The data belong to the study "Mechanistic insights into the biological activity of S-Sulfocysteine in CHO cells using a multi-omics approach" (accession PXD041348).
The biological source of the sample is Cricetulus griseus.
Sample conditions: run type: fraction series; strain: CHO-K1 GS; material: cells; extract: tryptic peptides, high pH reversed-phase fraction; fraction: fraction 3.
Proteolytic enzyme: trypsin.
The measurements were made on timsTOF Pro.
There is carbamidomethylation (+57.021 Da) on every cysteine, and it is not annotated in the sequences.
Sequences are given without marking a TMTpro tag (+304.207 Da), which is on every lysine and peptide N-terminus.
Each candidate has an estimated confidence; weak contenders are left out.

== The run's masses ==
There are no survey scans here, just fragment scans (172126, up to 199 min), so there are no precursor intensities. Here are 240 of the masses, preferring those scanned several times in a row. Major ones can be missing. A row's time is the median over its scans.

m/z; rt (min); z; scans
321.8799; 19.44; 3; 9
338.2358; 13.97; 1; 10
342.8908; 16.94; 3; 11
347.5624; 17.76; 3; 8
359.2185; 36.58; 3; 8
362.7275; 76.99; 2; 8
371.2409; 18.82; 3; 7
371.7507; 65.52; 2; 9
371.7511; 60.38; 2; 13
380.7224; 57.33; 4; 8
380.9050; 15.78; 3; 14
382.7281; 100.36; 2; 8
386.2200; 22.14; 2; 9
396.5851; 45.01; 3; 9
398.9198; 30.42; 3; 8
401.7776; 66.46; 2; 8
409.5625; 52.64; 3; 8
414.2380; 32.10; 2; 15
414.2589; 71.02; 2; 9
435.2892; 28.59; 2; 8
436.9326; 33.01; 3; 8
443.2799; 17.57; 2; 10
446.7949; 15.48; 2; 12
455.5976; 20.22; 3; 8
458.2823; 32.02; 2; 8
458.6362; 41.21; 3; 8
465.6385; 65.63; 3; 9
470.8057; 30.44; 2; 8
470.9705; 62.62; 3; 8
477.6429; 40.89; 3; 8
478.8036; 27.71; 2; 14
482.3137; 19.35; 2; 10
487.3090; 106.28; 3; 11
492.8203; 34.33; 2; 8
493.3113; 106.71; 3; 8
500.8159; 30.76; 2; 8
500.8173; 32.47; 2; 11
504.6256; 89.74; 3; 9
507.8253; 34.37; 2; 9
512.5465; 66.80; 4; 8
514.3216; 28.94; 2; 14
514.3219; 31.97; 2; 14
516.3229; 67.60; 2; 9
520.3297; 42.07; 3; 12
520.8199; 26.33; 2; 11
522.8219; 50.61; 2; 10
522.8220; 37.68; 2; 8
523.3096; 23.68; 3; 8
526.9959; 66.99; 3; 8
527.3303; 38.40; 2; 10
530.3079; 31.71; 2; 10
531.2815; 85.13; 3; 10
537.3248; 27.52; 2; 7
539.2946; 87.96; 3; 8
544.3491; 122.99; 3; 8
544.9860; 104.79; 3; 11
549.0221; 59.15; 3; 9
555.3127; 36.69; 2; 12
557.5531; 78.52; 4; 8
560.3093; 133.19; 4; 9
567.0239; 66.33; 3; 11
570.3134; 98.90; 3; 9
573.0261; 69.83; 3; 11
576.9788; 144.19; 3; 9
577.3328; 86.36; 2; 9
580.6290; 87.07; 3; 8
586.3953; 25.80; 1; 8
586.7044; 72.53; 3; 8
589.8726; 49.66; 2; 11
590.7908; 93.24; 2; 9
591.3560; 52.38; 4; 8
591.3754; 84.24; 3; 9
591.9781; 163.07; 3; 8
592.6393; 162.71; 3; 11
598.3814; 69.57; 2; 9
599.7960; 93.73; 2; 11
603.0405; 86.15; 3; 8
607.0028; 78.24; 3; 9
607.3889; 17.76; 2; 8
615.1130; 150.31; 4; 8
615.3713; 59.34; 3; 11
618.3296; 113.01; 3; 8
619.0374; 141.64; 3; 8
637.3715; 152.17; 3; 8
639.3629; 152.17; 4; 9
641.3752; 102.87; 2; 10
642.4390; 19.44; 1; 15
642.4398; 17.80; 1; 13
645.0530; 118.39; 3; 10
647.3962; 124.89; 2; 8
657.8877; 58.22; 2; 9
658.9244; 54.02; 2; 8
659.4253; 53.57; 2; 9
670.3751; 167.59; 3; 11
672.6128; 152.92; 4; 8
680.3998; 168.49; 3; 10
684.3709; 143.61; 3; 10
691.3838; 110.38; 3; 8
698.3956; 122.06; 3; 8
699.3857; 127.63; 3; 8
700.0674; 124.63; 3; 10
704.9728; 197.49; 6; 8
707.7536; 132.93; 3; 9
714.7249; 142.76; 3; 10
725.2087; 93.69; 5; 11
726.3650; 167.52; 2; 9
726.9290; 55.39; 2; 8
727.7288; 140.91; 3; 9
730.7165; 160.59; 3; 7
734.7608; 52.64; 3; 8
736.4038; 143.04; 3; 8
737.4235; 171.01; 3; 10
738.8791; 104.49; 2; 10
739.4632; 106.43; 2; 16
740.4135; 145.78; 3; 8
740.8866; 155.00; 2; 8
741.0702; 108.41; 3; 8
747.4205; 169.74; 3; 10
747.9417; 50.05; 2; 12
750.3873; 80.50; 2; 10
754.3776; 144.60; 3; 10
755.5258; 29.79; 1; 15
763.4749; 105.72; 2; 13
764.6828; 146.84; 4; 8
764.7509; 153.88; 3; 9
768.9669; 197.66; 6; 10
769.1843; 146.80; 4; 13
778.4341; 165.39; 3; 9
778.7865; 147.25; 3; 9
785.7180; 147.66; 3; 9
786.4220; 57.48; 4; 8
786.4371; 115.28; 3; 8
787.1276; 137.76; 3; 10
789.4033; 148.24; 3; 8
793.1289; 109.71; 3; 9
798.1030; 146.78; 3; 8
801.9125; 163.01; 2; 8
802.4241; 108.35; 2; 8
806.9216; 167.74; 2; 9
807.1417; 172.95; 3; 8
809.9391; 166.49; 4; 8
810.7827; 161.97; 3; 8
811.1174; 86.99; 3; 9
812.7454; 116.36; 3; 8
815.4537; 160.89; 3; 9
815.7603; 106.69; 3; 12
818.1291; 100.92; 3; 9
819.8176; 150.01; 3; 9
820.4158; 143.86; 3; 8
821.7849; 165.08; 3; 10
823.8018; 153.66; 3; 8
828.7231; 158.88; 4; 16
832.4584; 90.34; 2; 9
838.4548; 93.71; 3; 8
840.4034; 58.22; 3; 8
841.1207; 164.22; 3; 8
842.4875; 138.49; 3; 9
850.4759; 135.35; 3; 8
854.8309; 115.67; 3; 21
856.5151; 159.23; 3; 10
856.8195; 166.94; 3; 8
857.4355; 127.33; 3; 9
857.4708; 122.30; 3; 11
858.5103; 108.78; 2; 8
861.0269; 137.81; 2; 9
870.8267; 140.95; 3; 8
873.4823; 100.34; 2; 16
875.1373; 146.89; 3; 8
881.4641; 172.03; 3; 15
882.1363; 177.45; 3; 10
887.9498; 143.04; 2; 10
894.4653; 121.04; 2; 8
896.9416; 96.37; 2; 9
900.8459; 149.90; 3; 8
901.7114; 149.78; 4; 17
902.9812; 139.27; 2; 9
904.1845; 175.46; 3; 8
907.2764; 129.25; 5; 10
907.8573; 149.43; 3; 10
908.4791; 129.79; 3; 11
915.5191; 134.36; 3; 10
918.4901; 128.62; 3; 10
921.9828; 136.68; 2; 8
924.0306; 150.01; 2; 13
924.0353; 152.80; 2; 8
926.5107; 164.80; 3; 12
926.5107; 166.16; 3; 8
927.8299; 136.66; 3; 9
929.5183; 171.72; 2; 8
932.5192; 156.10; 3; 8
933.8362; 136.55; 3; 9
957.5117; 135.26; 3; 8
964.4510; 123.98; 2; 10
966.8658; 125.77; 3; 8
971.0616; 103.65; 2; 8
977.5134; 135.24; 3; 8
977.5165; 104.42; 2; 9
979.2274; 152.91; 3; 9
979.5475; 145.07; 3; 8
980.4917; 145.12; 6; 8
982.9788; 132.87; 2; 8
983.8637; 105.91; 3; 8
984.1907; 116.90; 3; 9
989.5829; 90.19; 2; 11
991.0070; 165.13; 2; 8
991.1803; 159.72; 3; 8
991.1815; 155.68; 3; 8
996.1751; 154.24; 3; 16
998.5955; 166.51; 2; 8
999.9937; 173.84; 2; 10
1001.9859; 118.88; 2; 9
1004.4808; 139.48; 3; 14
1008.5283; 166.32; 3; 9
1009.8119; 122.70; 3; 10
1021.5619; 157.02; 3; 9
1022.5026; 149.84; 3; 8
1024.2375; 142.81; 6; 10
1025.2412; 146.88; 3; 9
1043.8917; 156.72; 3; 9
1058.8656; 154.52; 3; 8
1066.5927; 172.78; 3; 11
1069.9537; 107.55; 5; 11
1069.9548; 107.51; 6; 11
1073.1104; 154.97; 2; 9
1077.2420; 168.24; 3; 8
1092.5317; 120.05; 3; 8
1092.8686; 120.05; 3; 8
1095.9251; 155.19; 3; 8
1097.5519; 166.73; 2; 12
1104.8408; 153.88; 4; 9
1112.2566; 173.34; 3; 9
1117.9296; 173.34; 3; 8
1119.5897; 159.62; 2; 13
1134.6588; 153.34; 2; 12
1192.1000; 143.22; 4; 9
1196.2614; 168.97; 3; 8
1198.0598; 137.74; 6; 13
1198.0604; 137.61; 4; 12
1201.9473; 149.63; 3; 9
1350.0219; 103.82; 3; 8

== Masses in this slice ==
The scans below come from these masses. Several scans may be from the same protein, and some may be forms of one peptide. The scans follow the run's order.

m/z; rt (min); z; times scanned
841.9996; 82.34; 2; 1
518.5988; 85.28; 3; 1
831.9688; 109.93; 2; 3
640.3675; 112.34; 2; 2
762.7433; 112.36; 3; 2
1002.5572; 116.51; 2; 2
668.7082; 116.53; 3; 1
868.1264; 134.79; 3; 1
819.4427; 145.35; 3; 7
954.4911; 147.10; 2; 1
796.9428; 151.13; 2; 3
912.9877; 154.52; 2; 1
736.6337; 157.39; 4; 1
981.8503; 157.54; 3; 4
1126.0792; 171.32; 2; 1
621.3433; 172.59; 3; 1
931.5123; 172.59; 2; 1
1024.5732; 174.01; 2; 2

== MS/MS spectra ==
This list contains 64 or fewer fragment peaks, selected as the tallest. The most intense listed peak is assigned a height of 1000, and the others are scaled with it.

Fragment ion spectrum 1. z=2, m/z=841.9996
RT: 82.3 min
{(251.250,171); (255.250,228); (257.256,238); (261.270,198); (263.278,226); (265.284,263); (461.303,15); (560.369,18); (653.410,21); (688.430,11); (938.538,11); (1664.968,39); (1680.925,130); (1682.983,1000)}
Labelled peaks: b2 (461.303), b3 (560.369), y3 (653.410), b4 (688.430), y6 (938.538), prec (1682.983)
Proposed sequence: GVVQGGLDTTK
Estimated confidence: probable

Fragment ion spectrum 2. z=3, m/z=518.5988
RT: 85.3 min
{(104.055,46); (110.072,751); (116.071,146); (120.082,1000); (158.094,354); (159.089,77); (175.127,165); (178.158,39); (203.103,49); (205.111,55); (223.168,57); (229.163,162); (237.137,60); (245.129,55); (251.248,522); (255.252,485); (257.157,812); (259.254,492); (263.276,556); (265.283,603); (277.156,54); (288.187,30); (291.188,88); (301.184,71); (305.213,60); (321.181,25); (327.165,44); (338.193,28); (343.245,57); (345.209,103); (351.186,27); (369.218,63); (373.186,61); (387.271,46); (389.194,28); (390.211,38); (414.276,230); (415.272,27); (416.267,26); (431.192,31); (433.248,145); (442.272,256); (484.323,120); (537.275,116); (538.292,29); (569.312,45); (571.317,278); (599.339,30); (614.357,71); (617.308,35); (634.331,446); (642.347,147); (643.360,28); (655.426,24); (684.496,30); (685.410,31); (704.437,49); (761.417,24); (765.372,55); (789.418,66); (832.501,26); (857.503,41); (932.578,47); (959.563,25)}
Labelled peaks: immonium M (104.055), immonium H (110.072), immonium F (120.082), y1-NH3 (158.094), int. PF (245.129), b2-H2O++ (277.156), whole tag (305.213), y4-NH3 (373.186), y4 (390.211), a1 (414.276), b1 (442.272), y5 (537.275), b2 (571.317), a3 (614.357), y6-NH3 (617.308), y6 (634.331), b3 (642.347), y7 (765.372), b4 (789.418)
Proposed sequence: HEAFMPFSAGR
Estimated confidence: confident

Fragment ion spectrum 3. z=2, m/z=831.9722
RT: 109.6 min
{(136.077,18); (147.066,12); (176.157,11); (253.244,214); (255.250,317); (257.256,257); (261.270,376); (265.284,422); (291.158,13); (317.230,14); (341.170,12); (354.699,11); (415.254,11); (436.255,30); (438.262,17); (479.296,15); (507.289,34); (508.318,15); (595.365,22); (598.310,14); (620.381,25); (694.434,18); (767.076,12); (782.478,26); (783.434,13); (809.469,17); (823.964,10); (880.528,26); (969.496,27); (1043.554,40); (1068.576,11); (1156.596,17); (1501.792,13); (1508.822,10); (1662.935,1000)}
Labelled peaks: immonium Y (136.077), b1 (436.255), a2 (479.296), b2 (507.289), y3 (595.365), b3 (620.381), y4 (694.434), b4 (783.434), y5 (809.469), b6 (969.496), y7 (1043.554), b7 (1068.576), prec (1662.935)
Proposed sequence: MALYADVSGK
Estimated confidence: probable

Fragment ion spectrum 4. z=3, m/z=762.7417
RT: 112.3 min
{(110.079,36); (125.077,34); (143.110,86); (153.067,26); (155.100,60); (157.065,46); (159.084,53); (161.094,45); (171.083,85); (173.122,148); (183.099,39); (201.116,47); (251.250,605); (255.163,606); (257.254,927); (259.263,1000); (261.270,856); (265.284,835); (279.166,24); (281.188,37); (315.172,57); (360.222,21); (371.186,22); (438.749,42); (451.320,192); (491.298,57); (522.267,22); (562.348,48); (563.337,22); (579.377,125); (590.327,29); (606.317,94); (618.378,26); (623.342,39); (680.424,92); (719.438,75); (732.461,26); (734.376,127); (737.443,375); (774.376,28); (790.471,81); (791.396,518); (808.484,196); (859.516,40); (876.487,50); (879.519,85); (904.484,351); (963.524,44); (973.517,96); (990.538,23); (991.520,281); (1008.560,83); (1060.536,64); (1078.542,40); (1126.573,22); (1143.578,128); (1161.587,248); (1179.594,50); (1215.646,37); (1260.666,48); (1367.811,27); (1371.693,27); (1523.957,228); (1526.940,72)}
Labelled peaks: y4-H2O++ (360.222), y1 (451.320), b1 (491.298), y2-NH3 (562.348), y2 (579.377), b2 (606.317), y3 (680.424), y4-H2O (719.438), b3 (734.376), y4 (737.443), b4-NH3 (774.376), y5-H2O (790.471), b4 (791.396), y5 (808.484), a5 (876.487), y6 (879.519), b5 (904.484), a6 (963.524), b6-H2O (973.517), y7-H2O (990.538), b6 (991.520), y7 (1008.560), b7-H2O (1060.536), b7 (1078.542), b8-H2O (1161.587), b8 (1179.594), b9-H2O (1260.666)
Proposed sequence: WDQGLSSTVEAAGTQK
Estimated confidence: confident

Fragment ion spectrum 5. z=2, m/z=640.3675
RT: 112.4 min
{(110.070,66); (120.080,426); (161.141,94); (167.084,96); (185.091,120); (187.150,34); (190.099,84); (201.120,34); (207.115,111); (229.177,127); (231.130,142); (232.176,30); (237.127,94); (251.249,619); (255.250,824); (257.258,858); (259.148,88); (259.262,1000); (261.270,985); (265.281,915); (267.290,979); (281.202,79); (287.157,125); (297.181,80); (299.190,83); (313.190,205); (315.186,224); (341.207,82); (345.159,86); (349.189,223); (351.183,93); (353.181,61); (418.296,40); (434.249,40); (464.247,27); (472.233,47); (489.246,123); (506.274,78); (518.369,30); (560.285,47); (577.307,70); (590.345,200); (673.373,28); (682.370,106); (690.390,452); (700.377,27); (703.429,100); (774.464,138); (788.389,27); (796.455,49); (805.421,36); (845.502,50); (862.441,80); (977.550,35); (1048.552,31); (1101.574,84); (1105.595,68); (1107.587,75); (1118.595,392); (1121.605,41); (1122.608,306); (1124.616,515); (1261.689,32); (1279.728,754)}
Labelled peaks: immonium F (120.080), b1 (418.296), y4-NH3 (489.246), y4 (506.274), y5-NH3 (560.285), y5 (577.307), b3 (590.345), y6-NH3 (673.373), y6 (690.390), b4 (703.429), b5 (774.464), y7-NH3 (788.389), y7 (805.421), y8 (862.441), prec (1279.728)
Proposed sequence: LGDLAPSFR
Estimated confidence: probable

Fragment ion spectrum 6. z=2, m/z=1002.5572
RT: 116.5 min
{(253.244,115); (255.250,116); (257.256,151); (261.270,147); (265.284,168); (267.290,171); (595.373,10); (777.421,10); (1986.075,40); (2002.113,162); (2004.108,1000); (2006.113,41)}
Labelled peaks: y3 (595.373), b4 (777.421), prec (2004.108)
Proposed sequence: VQNMALYADVSGK
Estimated confidence: possible

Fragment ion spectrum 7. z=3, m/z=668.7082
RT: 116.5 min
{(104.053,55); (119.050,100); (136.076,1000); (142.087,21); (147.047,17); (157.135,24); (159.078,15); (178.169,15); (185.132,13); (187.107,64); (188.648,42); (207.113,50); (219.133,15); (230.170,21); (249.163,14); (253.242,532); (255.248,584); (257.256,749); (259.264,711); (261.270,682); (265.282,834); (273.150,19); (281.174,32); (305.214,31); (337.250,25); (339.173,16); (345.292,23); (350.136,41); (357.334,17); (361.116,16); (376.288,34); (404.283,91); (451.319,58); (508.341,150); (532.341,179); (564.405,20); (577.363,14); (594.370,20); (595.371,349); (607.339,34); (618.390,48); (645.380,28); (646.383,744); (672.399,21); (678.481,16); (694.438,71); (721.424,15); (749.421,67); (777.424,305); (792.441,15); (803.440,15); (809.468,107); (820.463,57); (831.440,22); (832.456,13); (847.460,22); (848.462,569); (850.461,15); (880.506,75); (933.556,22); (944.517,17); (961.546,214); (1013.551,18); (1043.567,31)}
Against scan 3, this peptide measures about 341.17 Da heavier. The peaks in common include that scan's y3, y4, y5 and y7. Shifted by that mass: that scan's b1 to 777.424 (b4 here), b2 to 848.462 (b5 here), b3 to 961.546 (b6 here).
Labelled peaks: immonium M (104.053), immonium Y (136.076), int. VS (187.107), whole tag (305.214), int. YAD (350.136), a1 (376.288), b1 (404.283), y1 (451.319), y2 (508.341), b2 (532.341), y3-H2O (577.363), y3 (595.371), a3 (618.390), b3 (646.383), y4 (694.438), b4 (777.424), y5-NH3 (792.441), y5 (809.468), a5 (820.463), b5-NH3 (831.440), b5 (848.462), y6 (880.506), a6 (933.556), b6-NH3 (944.517), b6 (961.546), y7 (1043.567)
Proposed sequence: VQNMALYADVSGK
Estimated confidence: confident

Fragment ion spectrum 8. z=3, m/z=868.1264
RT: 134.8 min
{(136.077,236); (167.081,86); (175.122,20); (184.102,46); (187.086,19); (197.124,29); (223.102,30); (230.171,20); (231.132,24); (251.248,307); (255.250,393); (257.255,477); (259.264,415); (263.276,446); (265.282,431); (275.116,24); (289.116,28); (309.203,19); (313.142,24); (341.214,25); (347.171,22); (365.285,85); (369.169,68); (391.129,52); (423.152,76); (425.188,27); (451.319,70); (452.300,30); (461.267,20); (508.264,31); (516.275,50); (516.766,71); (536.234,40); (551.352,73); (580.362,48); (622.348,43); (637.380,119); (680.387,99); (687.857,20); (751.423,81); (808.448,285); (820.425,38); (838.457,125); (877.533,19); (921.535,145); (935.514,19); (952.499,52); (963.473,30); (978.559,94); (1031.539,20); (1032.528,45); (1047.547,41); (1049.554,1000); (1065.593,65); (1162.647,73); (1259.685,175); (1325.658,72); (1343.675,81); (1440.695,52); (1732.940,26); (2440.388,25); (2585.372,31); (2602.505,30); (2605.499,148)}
Labelled peaks: immonium Y (136.077), int. GSYD (423.152), y1 (451.319), y7-H2O++ (516.275), y7-NH3++ (516.766), b2 (551.352), y2 (580.362), y3 (637.380), b3 (680.387), y10++ (687.857), y4 (751.423), b4 (808.448), y5 (838.457), b5 (921.535), y6 (952.499), b6 (978.559), y7-H2O (1031.539), y7-NH3 (1032.528), y7 (1049.554), b7 (1065.593), y8 (1162.647), y9 (1259.685), b9-H2O (1325.658), b9 (1343.675)
Proposed sequence: FVEQLGSYDPLPNSNGEK
Estimated confidence: confident

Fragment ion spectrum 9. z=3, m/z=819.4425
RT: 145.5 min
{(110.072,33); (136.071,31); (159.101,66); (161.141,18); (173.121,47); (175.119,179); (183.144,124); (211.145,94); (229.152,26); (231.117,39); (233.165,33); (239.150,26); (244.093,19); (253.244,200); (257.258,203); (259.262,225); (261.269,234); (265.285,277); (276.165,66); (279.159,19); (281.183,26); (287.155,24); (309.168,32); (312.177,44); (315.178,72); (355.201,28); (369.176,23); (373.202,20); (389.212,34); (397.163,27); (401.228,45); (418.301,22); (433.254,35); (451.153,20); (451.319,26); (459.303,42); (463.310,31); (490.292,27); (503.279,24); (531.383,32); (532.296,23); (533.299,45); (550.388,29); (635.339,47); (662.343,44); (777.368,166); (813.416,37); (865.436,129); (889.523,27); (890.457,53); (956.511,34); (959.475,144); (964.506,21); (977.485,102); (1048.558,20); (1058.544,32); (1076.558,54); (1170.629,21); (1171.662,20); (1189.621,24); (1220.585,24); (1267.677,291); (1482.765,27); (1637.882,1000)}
Labelled peaks: immonium H (110.072), y1 (175.119), y2 (312.177), b2 (533.299), b3 (662.343), b4 (777.368), y7 (813.416), b5 (890.457), b6-H2O (959.475), b6 (977.485), a7 (1048.558), b7-H2O (1058.544), b7 (1076.558), y10 (1170.629), y11 (1267.677)
Proposed sequence: NNEDISVIPPLFTVSVDHR
Estimated confidence: confident

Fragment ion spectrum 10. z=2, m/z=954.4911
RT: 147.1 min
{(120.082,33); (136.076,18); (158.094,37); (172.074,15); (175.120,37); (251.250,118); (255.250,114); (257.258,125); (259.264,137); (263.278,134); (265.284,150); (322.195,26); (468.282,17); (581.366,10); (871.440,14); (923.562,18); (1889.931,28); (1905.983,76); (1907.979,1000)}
Labelled peaks: immonium F (120.082), immonium Y (136.076), y1-NH3 (158.094), y1 (175.120), b1 (468.282), b2 (581.366), y7 (871.440), prec (1907.979)
Proposed sequence: YLGNAVDLSSFDFR
Estimated confidence: probable

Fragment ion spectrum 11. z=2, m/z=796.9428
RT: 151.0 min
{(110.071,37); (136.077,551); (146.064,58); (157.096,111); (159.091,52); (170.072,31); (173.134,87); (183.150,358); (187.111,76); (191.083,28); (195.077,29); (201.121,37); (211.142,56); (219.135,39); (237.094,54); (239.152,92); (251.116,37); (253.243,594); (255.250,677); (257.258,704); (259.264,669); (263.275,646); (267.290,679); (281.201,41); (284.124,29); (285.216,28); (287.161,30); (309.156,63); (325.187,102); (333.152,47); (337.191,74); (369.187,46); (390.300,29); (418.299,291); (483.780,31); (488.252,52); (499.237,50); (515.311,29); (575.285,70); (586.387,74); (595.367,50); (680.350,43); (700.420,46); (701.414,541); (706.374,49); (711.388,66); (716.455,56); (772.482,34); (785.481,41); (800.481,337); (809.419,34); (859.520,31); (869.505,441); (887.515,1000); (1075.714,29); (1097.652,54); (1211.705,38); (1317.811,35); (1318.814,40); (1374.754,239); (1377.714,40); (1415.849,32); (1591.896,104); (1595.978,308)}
Labelled peaks: immonium Y (136.077), y2-H2O (201.121), y2 (219.135), int. PAD (284.124), int. PIN (325.187), a1 (390.300), b1 (418.299), int. PINY (488.252), int. PINYS (575.285), b3 (586.387), b4 (701.414), y6 (706.374), b5 (800.481), a6 (859.520), b6-H2O (869.505), b6 (887.515), b8 (1097.652), b9 (1211.705), b10 (1374.754)
Proposed sequence: LPADVSPINYSL
Estimated confidence: confident

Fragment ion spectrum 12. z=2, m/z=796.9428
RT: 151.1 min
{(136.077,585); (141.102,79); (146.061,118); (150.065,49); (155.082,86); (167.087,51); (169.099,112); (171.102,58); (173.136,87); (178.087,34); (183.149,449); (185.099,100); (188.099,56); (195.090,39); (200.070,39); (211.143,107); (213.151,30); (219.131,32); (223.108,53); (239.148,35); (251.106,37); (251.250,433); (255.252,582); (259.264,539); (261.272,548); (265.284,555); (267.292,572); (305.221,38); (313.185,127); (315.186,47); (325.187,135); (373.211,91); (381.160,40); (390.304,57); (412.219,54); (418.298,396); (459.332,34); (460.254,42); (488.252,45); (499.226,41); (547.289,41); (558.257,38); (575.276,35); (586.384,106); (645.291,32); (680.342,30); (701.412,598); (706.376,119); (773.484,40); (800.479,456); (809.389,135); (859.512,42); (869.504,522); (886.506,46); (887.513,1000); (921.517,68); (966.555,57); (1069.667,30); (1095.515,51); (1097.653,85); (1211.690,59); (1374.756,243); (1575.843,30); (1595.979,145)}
Same precursor as scan 11 and at about the same time. Shared peaks include scan 11's b4, b5, b6, b8, b9, b10, y2 and y6.
Labelled peaks: immonium Y (136.077), int. PI-CO (183.149), int. PI (211.143), y2 (219.131), int. PIN (325.187), a1 (390.304), int. SPIN (412.219), b1 (418.298), int. PINY (488.252), int. PINYS (575.276), b3 (586.384), b4 (701.412), y6 (706.376), b5 (800.479), a6 (859.512), b6-H2O (869.504), b6 (887.513), b7-H2O (966.555), b8 (1097.653), b9 (1211.690), b10 (1374.756)
Proposed sequence: LPADVSPINYSL
Estimated confidence: confident

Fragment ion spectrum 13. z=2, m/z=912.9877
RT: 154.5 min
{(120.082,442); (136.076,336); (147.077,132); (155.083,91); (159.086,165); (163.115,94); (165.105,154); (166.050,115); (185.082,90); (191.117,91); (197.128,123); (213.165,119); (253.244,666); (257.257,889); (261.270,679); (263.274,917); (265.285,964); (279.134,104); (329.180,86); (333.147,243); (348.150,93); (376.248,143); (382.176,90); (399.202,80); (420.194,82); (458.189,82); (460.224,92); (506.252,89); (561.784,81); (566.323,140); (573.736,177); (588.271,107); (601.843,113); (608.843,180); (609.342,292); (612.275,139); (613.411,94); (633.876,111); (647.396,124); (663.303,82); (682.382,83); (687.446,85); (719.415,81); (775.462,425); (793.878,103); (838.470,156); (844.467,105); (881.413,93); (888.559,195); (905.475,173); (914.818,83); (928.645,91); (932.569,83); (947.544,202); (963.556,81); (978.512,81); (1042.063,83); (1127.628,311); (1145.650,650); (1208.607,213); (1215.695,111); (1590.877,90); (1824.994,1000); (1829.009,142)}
Labelled peaks: immonium F (120.082), b1 (376.248), b4 (647.396), y6-NH3 (663.303), b5 (775.462), b6 (888.559), b8-H2O (1127.628), b8 (1145.650), b12 (1590.877)
Proposed sequence: ASLAQLQEAFQVTD
Estimated confidence: likely

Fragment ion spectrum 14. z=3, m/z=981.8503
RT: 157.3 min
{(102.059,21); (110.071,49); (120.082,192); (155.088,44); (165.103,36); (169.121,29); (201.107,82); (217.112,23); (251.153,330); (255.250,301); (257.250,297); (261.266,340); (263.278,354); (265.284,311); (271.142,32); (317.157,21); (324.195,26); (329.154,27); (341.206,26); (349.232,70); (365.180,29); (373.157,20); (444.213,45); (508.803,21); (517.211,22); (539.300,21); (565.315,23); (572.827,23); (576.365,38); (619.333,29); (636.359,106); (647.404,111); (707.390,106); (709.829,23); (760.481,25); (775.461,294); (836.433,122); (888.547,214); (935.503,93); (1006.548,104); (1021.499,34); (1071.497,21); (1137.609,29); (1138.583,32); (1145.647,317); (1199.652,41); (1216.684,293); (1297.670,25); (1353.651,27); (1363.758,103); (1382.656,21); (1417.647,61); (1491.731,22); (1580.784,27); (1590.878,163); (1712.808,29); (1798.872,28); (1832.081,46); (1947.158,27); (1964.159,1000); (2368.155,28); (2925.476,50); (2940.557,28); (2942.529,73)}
Labelled peaks: immonium H (110.071), immonium F (120.082), y5 (539.300), b3 (576.365), y6-NH3 (619.333), y6 (636.359), b4 (647.404), y7 (707.390), b5 (775.461), y8 (836.433), b6 (888.547), y9 (935.503), y10 (1006.548), b8 (1145.647), b9-NH3 (1199.652), b9 (1216.684), y13 (1353.651), b10 (1363.758), y15 (1580.784), b12 (1590.878), y17 (1798.872), y22 (2368.155)
Proposed sequence: ASLAQLQEAFQVTDMAVEAPGGHLR
Estimated confidence: confident

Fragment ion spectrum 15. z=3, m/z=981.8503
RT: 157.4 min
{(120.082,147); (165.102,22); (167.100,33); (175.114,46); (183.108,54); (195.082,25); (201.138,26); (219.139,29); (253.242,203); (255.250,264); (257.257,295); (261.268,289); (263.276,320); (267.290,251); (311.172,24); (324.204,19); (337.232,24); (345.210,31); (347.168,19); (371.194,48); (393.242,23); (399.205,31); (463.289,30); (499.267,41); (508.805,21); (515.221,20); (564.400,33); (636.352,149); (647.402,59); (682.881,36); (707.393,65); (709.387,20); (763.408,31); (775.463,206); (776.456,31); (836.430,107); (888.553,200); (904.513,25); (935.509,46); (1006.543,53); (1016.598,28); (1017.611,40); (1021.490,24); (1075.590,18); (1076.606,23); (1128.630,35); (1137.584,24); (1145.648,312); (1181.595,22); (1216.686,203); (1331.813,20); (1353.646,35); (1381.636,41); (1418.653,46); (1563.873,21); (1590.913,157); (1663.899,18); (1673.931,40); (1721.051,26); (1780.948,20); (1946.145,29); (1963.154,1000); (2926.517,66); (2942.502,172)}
The same precursor as scan 14 and at about the same time. The peaks in common include scan 14's b8, b9, y6, y7, y8, y9, y10 and y13.
Labelled peaks: immonium F (120.082), int. LQE (371.194), b2 (463.289), y6 (636.352), b4 (647.402), y7 (707.393), b5 (775.463), y8 (836.430), b6 (888.553), y9 (935.509), y10 (1006.543), b7 (1016.598), b8-NH3 (1128.630), y11 (1137.584), b8 (1145.648), b9 (1216.686), y13 (1353.646), b13-H2O (1673.931)
Proposed sequence: ASLAQLQEAFQVTDMAVEAPGGHLR
Estimated confidence: confident

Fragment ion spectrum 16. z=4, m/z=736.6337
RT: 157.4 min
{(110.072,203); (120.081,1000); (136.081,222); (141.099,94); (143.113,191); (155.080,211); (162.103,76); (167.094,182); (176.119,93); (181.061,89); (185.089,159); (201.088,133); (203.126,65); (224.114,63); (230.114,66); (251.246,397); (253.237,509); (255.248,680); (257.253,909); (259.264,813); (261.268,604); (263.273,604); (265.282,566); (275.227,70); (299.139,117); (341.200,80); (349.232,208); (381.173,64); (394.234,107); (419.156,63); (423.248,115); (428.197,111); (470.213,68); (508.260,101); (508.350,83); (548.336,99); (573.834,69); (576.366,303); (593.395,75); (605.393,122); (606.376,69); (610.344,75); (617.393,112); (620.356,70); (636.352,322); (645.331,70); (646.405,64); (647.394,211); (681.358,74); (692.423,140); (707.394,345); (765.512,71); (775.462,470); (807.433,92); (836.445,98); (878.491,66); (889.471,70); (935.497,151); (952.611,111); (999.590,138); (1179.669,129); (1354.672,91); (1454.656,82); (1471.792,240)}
Same neutral mass as scan 14, in a different charge state and at about the same time. Recurring here: scan 14's b3, b4, b5, y6, y7, y8 and y9.
Labelled peaks: immonium H (110.072), immonium F (120.081), int. TDMA (419.156), b3 (576.366), y6 (636.352), b4 (647.394), y7 (707.394), b5 (775.462), y8 (836.445), y9 (935.497), b7-NH3 (999.590)
Proposed sequence: ASLAQLQEAFQVTDMAVEAPGGHLR
Estimated confidence: probable

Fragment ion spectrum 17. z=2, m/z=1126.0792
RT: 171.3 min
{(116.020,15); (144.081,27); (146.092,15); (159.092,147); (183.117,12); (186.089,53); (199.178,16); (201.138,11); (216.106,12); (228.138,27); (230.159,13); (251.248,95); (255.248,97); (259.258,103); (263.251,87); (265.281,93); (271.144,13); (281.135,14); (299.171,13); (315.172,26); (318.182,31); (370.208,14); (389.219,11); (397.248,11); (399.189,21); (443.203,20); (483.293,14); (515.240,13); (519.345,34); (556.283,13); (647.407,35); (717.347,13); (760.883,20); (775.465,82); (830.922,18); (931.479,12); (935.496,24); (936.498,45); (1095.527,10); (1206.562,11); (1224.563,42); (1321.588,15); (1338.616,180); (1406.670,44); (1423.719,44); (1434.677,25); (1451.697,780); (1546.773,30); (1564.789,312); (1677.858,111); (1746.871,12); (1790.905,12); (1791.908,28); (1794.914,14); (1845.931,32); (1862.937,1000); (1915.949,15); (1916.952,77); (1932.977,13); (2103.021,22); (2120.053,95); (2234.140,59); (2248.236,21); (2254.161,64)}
Labelled peaks: immonium W (159.092), int. NA (186.089), int. LNA (299.171), y2 (318.182), int. IQQ (370.208), y3 (389.219), int. NAAW (443.203), b2 (519.345), b3 (647.407), b4 (775.465), b5 (935.496), b6 (1095.527), b7-H2O (1206.562), b7 (1224.563), b8-NH3 (1321.588), b8 (1338.616), b9-NH3 (1434.677), b9 (1451.697), b10-H2O (1546.773), b10 (1564.789), b11 (1677.858), b12 (1791.908), b13 (1862.937), b14-NH3 (1916.952), b15-NH3 (2103.021), b15 (2120.053)
Proposed sequence: TIQQCCENILLNAAWL
Estimated confidence: confident

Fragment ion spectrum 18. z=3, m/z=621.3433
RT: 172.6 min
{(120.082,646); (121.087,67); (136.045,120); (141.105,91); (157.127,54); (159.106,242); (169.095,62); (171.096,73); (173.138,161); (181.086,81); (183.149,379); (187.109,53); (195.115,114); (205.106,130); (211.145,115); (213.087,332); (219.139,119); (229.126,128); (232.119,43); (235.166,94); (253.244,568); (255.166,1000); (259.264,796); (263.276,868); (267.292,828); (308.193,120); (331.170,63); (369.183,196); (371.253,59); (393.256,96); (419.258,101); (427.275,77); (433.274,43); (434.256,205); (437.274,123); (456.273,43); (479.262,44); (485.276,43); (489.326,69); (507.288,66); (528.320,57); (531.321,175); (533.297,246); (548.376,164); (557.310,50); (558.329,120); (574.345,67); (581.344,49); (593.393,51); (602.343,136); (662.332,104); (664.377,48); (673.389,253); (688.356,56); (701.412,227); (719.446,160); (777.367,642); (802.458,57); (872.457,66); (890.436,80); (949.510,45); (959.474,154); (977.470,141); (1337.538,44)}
Compared with scan 9, the neutral mass is about 594.30 Da lighter. The peaks in common include that scan's b2, b3, b4 and b6. Moved by the same mass: scan 9's y11 to 673.389 (y6 here).
Labelled peaks: immonium F (120.082), immonium F M+1 (121.087), int. IPP (308.193), b1 (419.258), b2 (533.297), y5-H2O (558.329), b3 (662.332), y6 (673.389), b4 (777.367), b5-H2O (872.457), b5 (890.436), b6-H2O (959.474), b6 (977.470)
Proposed sequence: NNEDISVIPPLFTV
Estimated confidence: likely

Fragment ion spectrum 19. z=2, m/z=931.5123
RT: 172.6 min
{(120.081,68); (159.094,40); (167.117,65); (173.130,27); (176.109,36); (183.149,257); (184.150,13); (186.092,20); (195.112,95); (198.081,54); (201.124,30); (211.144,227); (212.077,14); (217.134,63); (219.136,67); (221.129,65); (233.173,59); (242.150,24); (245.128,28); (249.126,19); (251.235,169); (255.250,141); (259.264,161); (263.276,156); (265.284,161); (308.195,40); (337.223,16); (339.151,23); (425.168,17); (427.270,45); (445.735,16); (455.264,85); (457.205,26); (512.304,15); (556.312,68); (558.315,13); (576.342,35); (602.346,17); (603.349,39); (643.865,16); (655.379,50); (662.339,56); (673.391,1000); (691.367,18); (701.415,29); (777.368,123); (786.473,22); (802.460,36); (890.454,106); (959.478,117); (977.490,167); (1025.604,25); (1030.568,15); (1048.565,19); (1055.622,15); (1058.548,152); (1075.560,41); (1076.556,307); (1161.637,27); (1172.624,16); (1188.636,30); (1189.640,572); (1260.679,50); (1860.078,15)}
Compared with scan 9, the neutral mass is about 594.30 Da lighter. Recurring here: that scan's b3, b4, b5, b6 and b7. Shifted by that mass: that scan's y10 to 576.342 (y5 here), y11 to 673.391 (y6 here).
Labelled peaks: immonium F (120.081), int. PP-CO (167.117), int. IP-CO (183.149), int. IP-CO M+1 (184.150), int. PP (195.112), y2-H2O (201.124), int. IP (211.144), y2 (219.136), int. FT-CO (221.129), int. FT (249.126), int. IPP (308.195), int. PPLF (455.264), int. PPLFT (556.312), y5 (576.342), y6-H2O (655.379), b3 (662.339), y6 (673.391), b4 (777.368), y7 (786.473), b5 (890.454), b6-H2O (959.478), b6 (977.490), a7 (1048.565), b7-H2O (1058.548), b7 (1076.556), a8 (1161.637), b8-NH3 (1172.624), b8 (1189.640)
Proposed sequence: NNEDISVIPPLFTV
Estimated confidence: confident

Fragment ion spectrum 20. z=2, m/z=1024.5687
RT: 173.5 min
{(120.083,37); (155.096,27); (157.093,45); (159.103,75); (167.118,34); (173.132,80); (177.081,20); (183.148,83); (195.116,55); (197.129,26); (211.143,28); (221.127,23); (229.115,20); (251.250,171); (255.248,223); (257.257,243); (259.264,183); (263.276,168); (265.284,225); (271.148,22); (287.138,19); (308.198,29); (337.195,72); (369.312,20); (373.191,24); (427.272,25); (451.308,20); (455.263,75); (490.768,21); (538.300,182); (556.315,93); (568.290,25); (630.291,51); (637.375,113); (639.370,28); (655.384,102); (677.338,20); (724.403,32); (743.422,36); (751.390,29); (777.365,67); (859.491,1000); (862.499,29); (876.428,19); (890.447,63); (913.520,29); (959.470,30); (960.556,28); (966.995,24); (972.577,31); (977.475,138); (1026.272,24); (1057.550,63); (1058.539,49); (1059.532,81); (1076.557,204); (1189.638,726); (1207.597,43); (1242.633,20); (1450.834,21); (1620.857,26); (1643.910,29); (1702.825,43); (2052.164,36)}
Relative to scan 19, this peptide measures about 186.11 Da heavier. Recurring here: that scan's b4, b5, b6, b7 and b8. Shifted by that mass: that scan's y6 to 859.491 (y8 here), y7 to 972.577 (y9 here).
Labelled peaks: immonium F (120.083), int. IP-CO (183.148), int. IP (211.143), int. IPP (308.198), int. PPLF (455.263), int. PPLFT (556.315), int. PPLFTV (655.384), b4 (777.365), y8 (859.491), b5 (890.447), b6-H2O (959.470), y9 (972.577), b6 (977.475), b7-H2O (1058.539), b7-NH3 (1059.532), b7 (1076.557), b8 (1189.638), b12 (1643.910)
Proposed sequence: NNEDISVIPPLFTVSV
Estimated confidence: probable

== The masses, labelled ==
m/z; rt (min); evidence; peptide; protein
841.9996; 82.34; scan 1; GVVQGGLDTTK; Plin4
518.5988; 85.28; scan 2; HEAFMPFSAGR; Cytochrome P450 (A0A9J7FKJ9)
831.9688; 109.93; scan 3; MALYADVSGK; Translocon-associated protein subunit delta (G3HSW8)
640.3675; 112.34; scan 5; LGDLAPSFR; Plin4
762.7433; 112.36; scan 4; WDQGLSSTVEAAGTQK; Plin4
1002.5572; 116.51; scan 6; VQNMALYADVSGK (uncertain); Translocon-associated protein subunit delta (G3HSW8), if the peptide is right
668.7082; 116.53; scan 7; VQNMALYADVSGK; Translocon-associated protein subunit delta (G3HSW8)
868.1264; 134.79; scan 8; FVEQLGSYDPLPNSNGEK; Mrps16
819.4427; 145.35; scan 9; NNEDISVIPPLFTVSVDHR; Translocon-associated protein subunit delta (G3HSW8)
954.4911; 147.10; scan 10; YLGNAVDLSSFDFR; Methyl-CpG binding domain protein 2 (A0A8C2ML65)
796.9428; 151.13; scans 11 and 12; LPADVSPINYSL; Npepps
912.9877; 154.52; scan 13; ASLAQLQEAFQVTD (uncertain); Plin4, if the peptide is right
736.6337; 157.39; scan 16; ASLAQLQEAFQVTDMAVEAPGGHLR; Plin4
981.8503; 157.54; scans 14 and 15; ASLAQLQEAFQVTDMAVEAPGGHLR; Plin4
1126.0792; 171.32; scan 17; TIQQCCENILLNAAWL; Npepps
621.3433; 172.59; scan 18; NNEDISVIPPLFTV (uncertain); Translocon-associated protein subunit delta (G3HSW8), if the peptide is right
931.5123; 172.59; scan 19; NNEDISVIPPLFTV; Translocon-associated protein subunit delta (G3HSW8)
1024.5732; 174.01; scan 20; NNEDISVIPPLFTVSV; Translocon-associated protein subunit delta (G3HSW8)

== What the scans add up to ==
- Scans 1, 4, 5, 14, 15 and 16: 4 peptides of Perilipin-4 (Plin4, A0A3L7HKZ8). These scans cover residues 907-917, 1241-1249 and 1269-1309 of its 1416 residues. Scan 13 may belong here too.
- Scans 3, 7, 9, 19 and 20: 5 peptides of Translocon-associated protein subunit delta (I79_013967, G3HSW8). These scans cover residues 121-133 and 181-199 of its 233 residues. Scans 6 and 18 may belong here too.
- Scans 11, 12 and 17: 2 peptides of Aminopeptidase (Npepps, A0A8C2LKI6). These scans cover residues 55-66 and 884-899 of its 920 residues.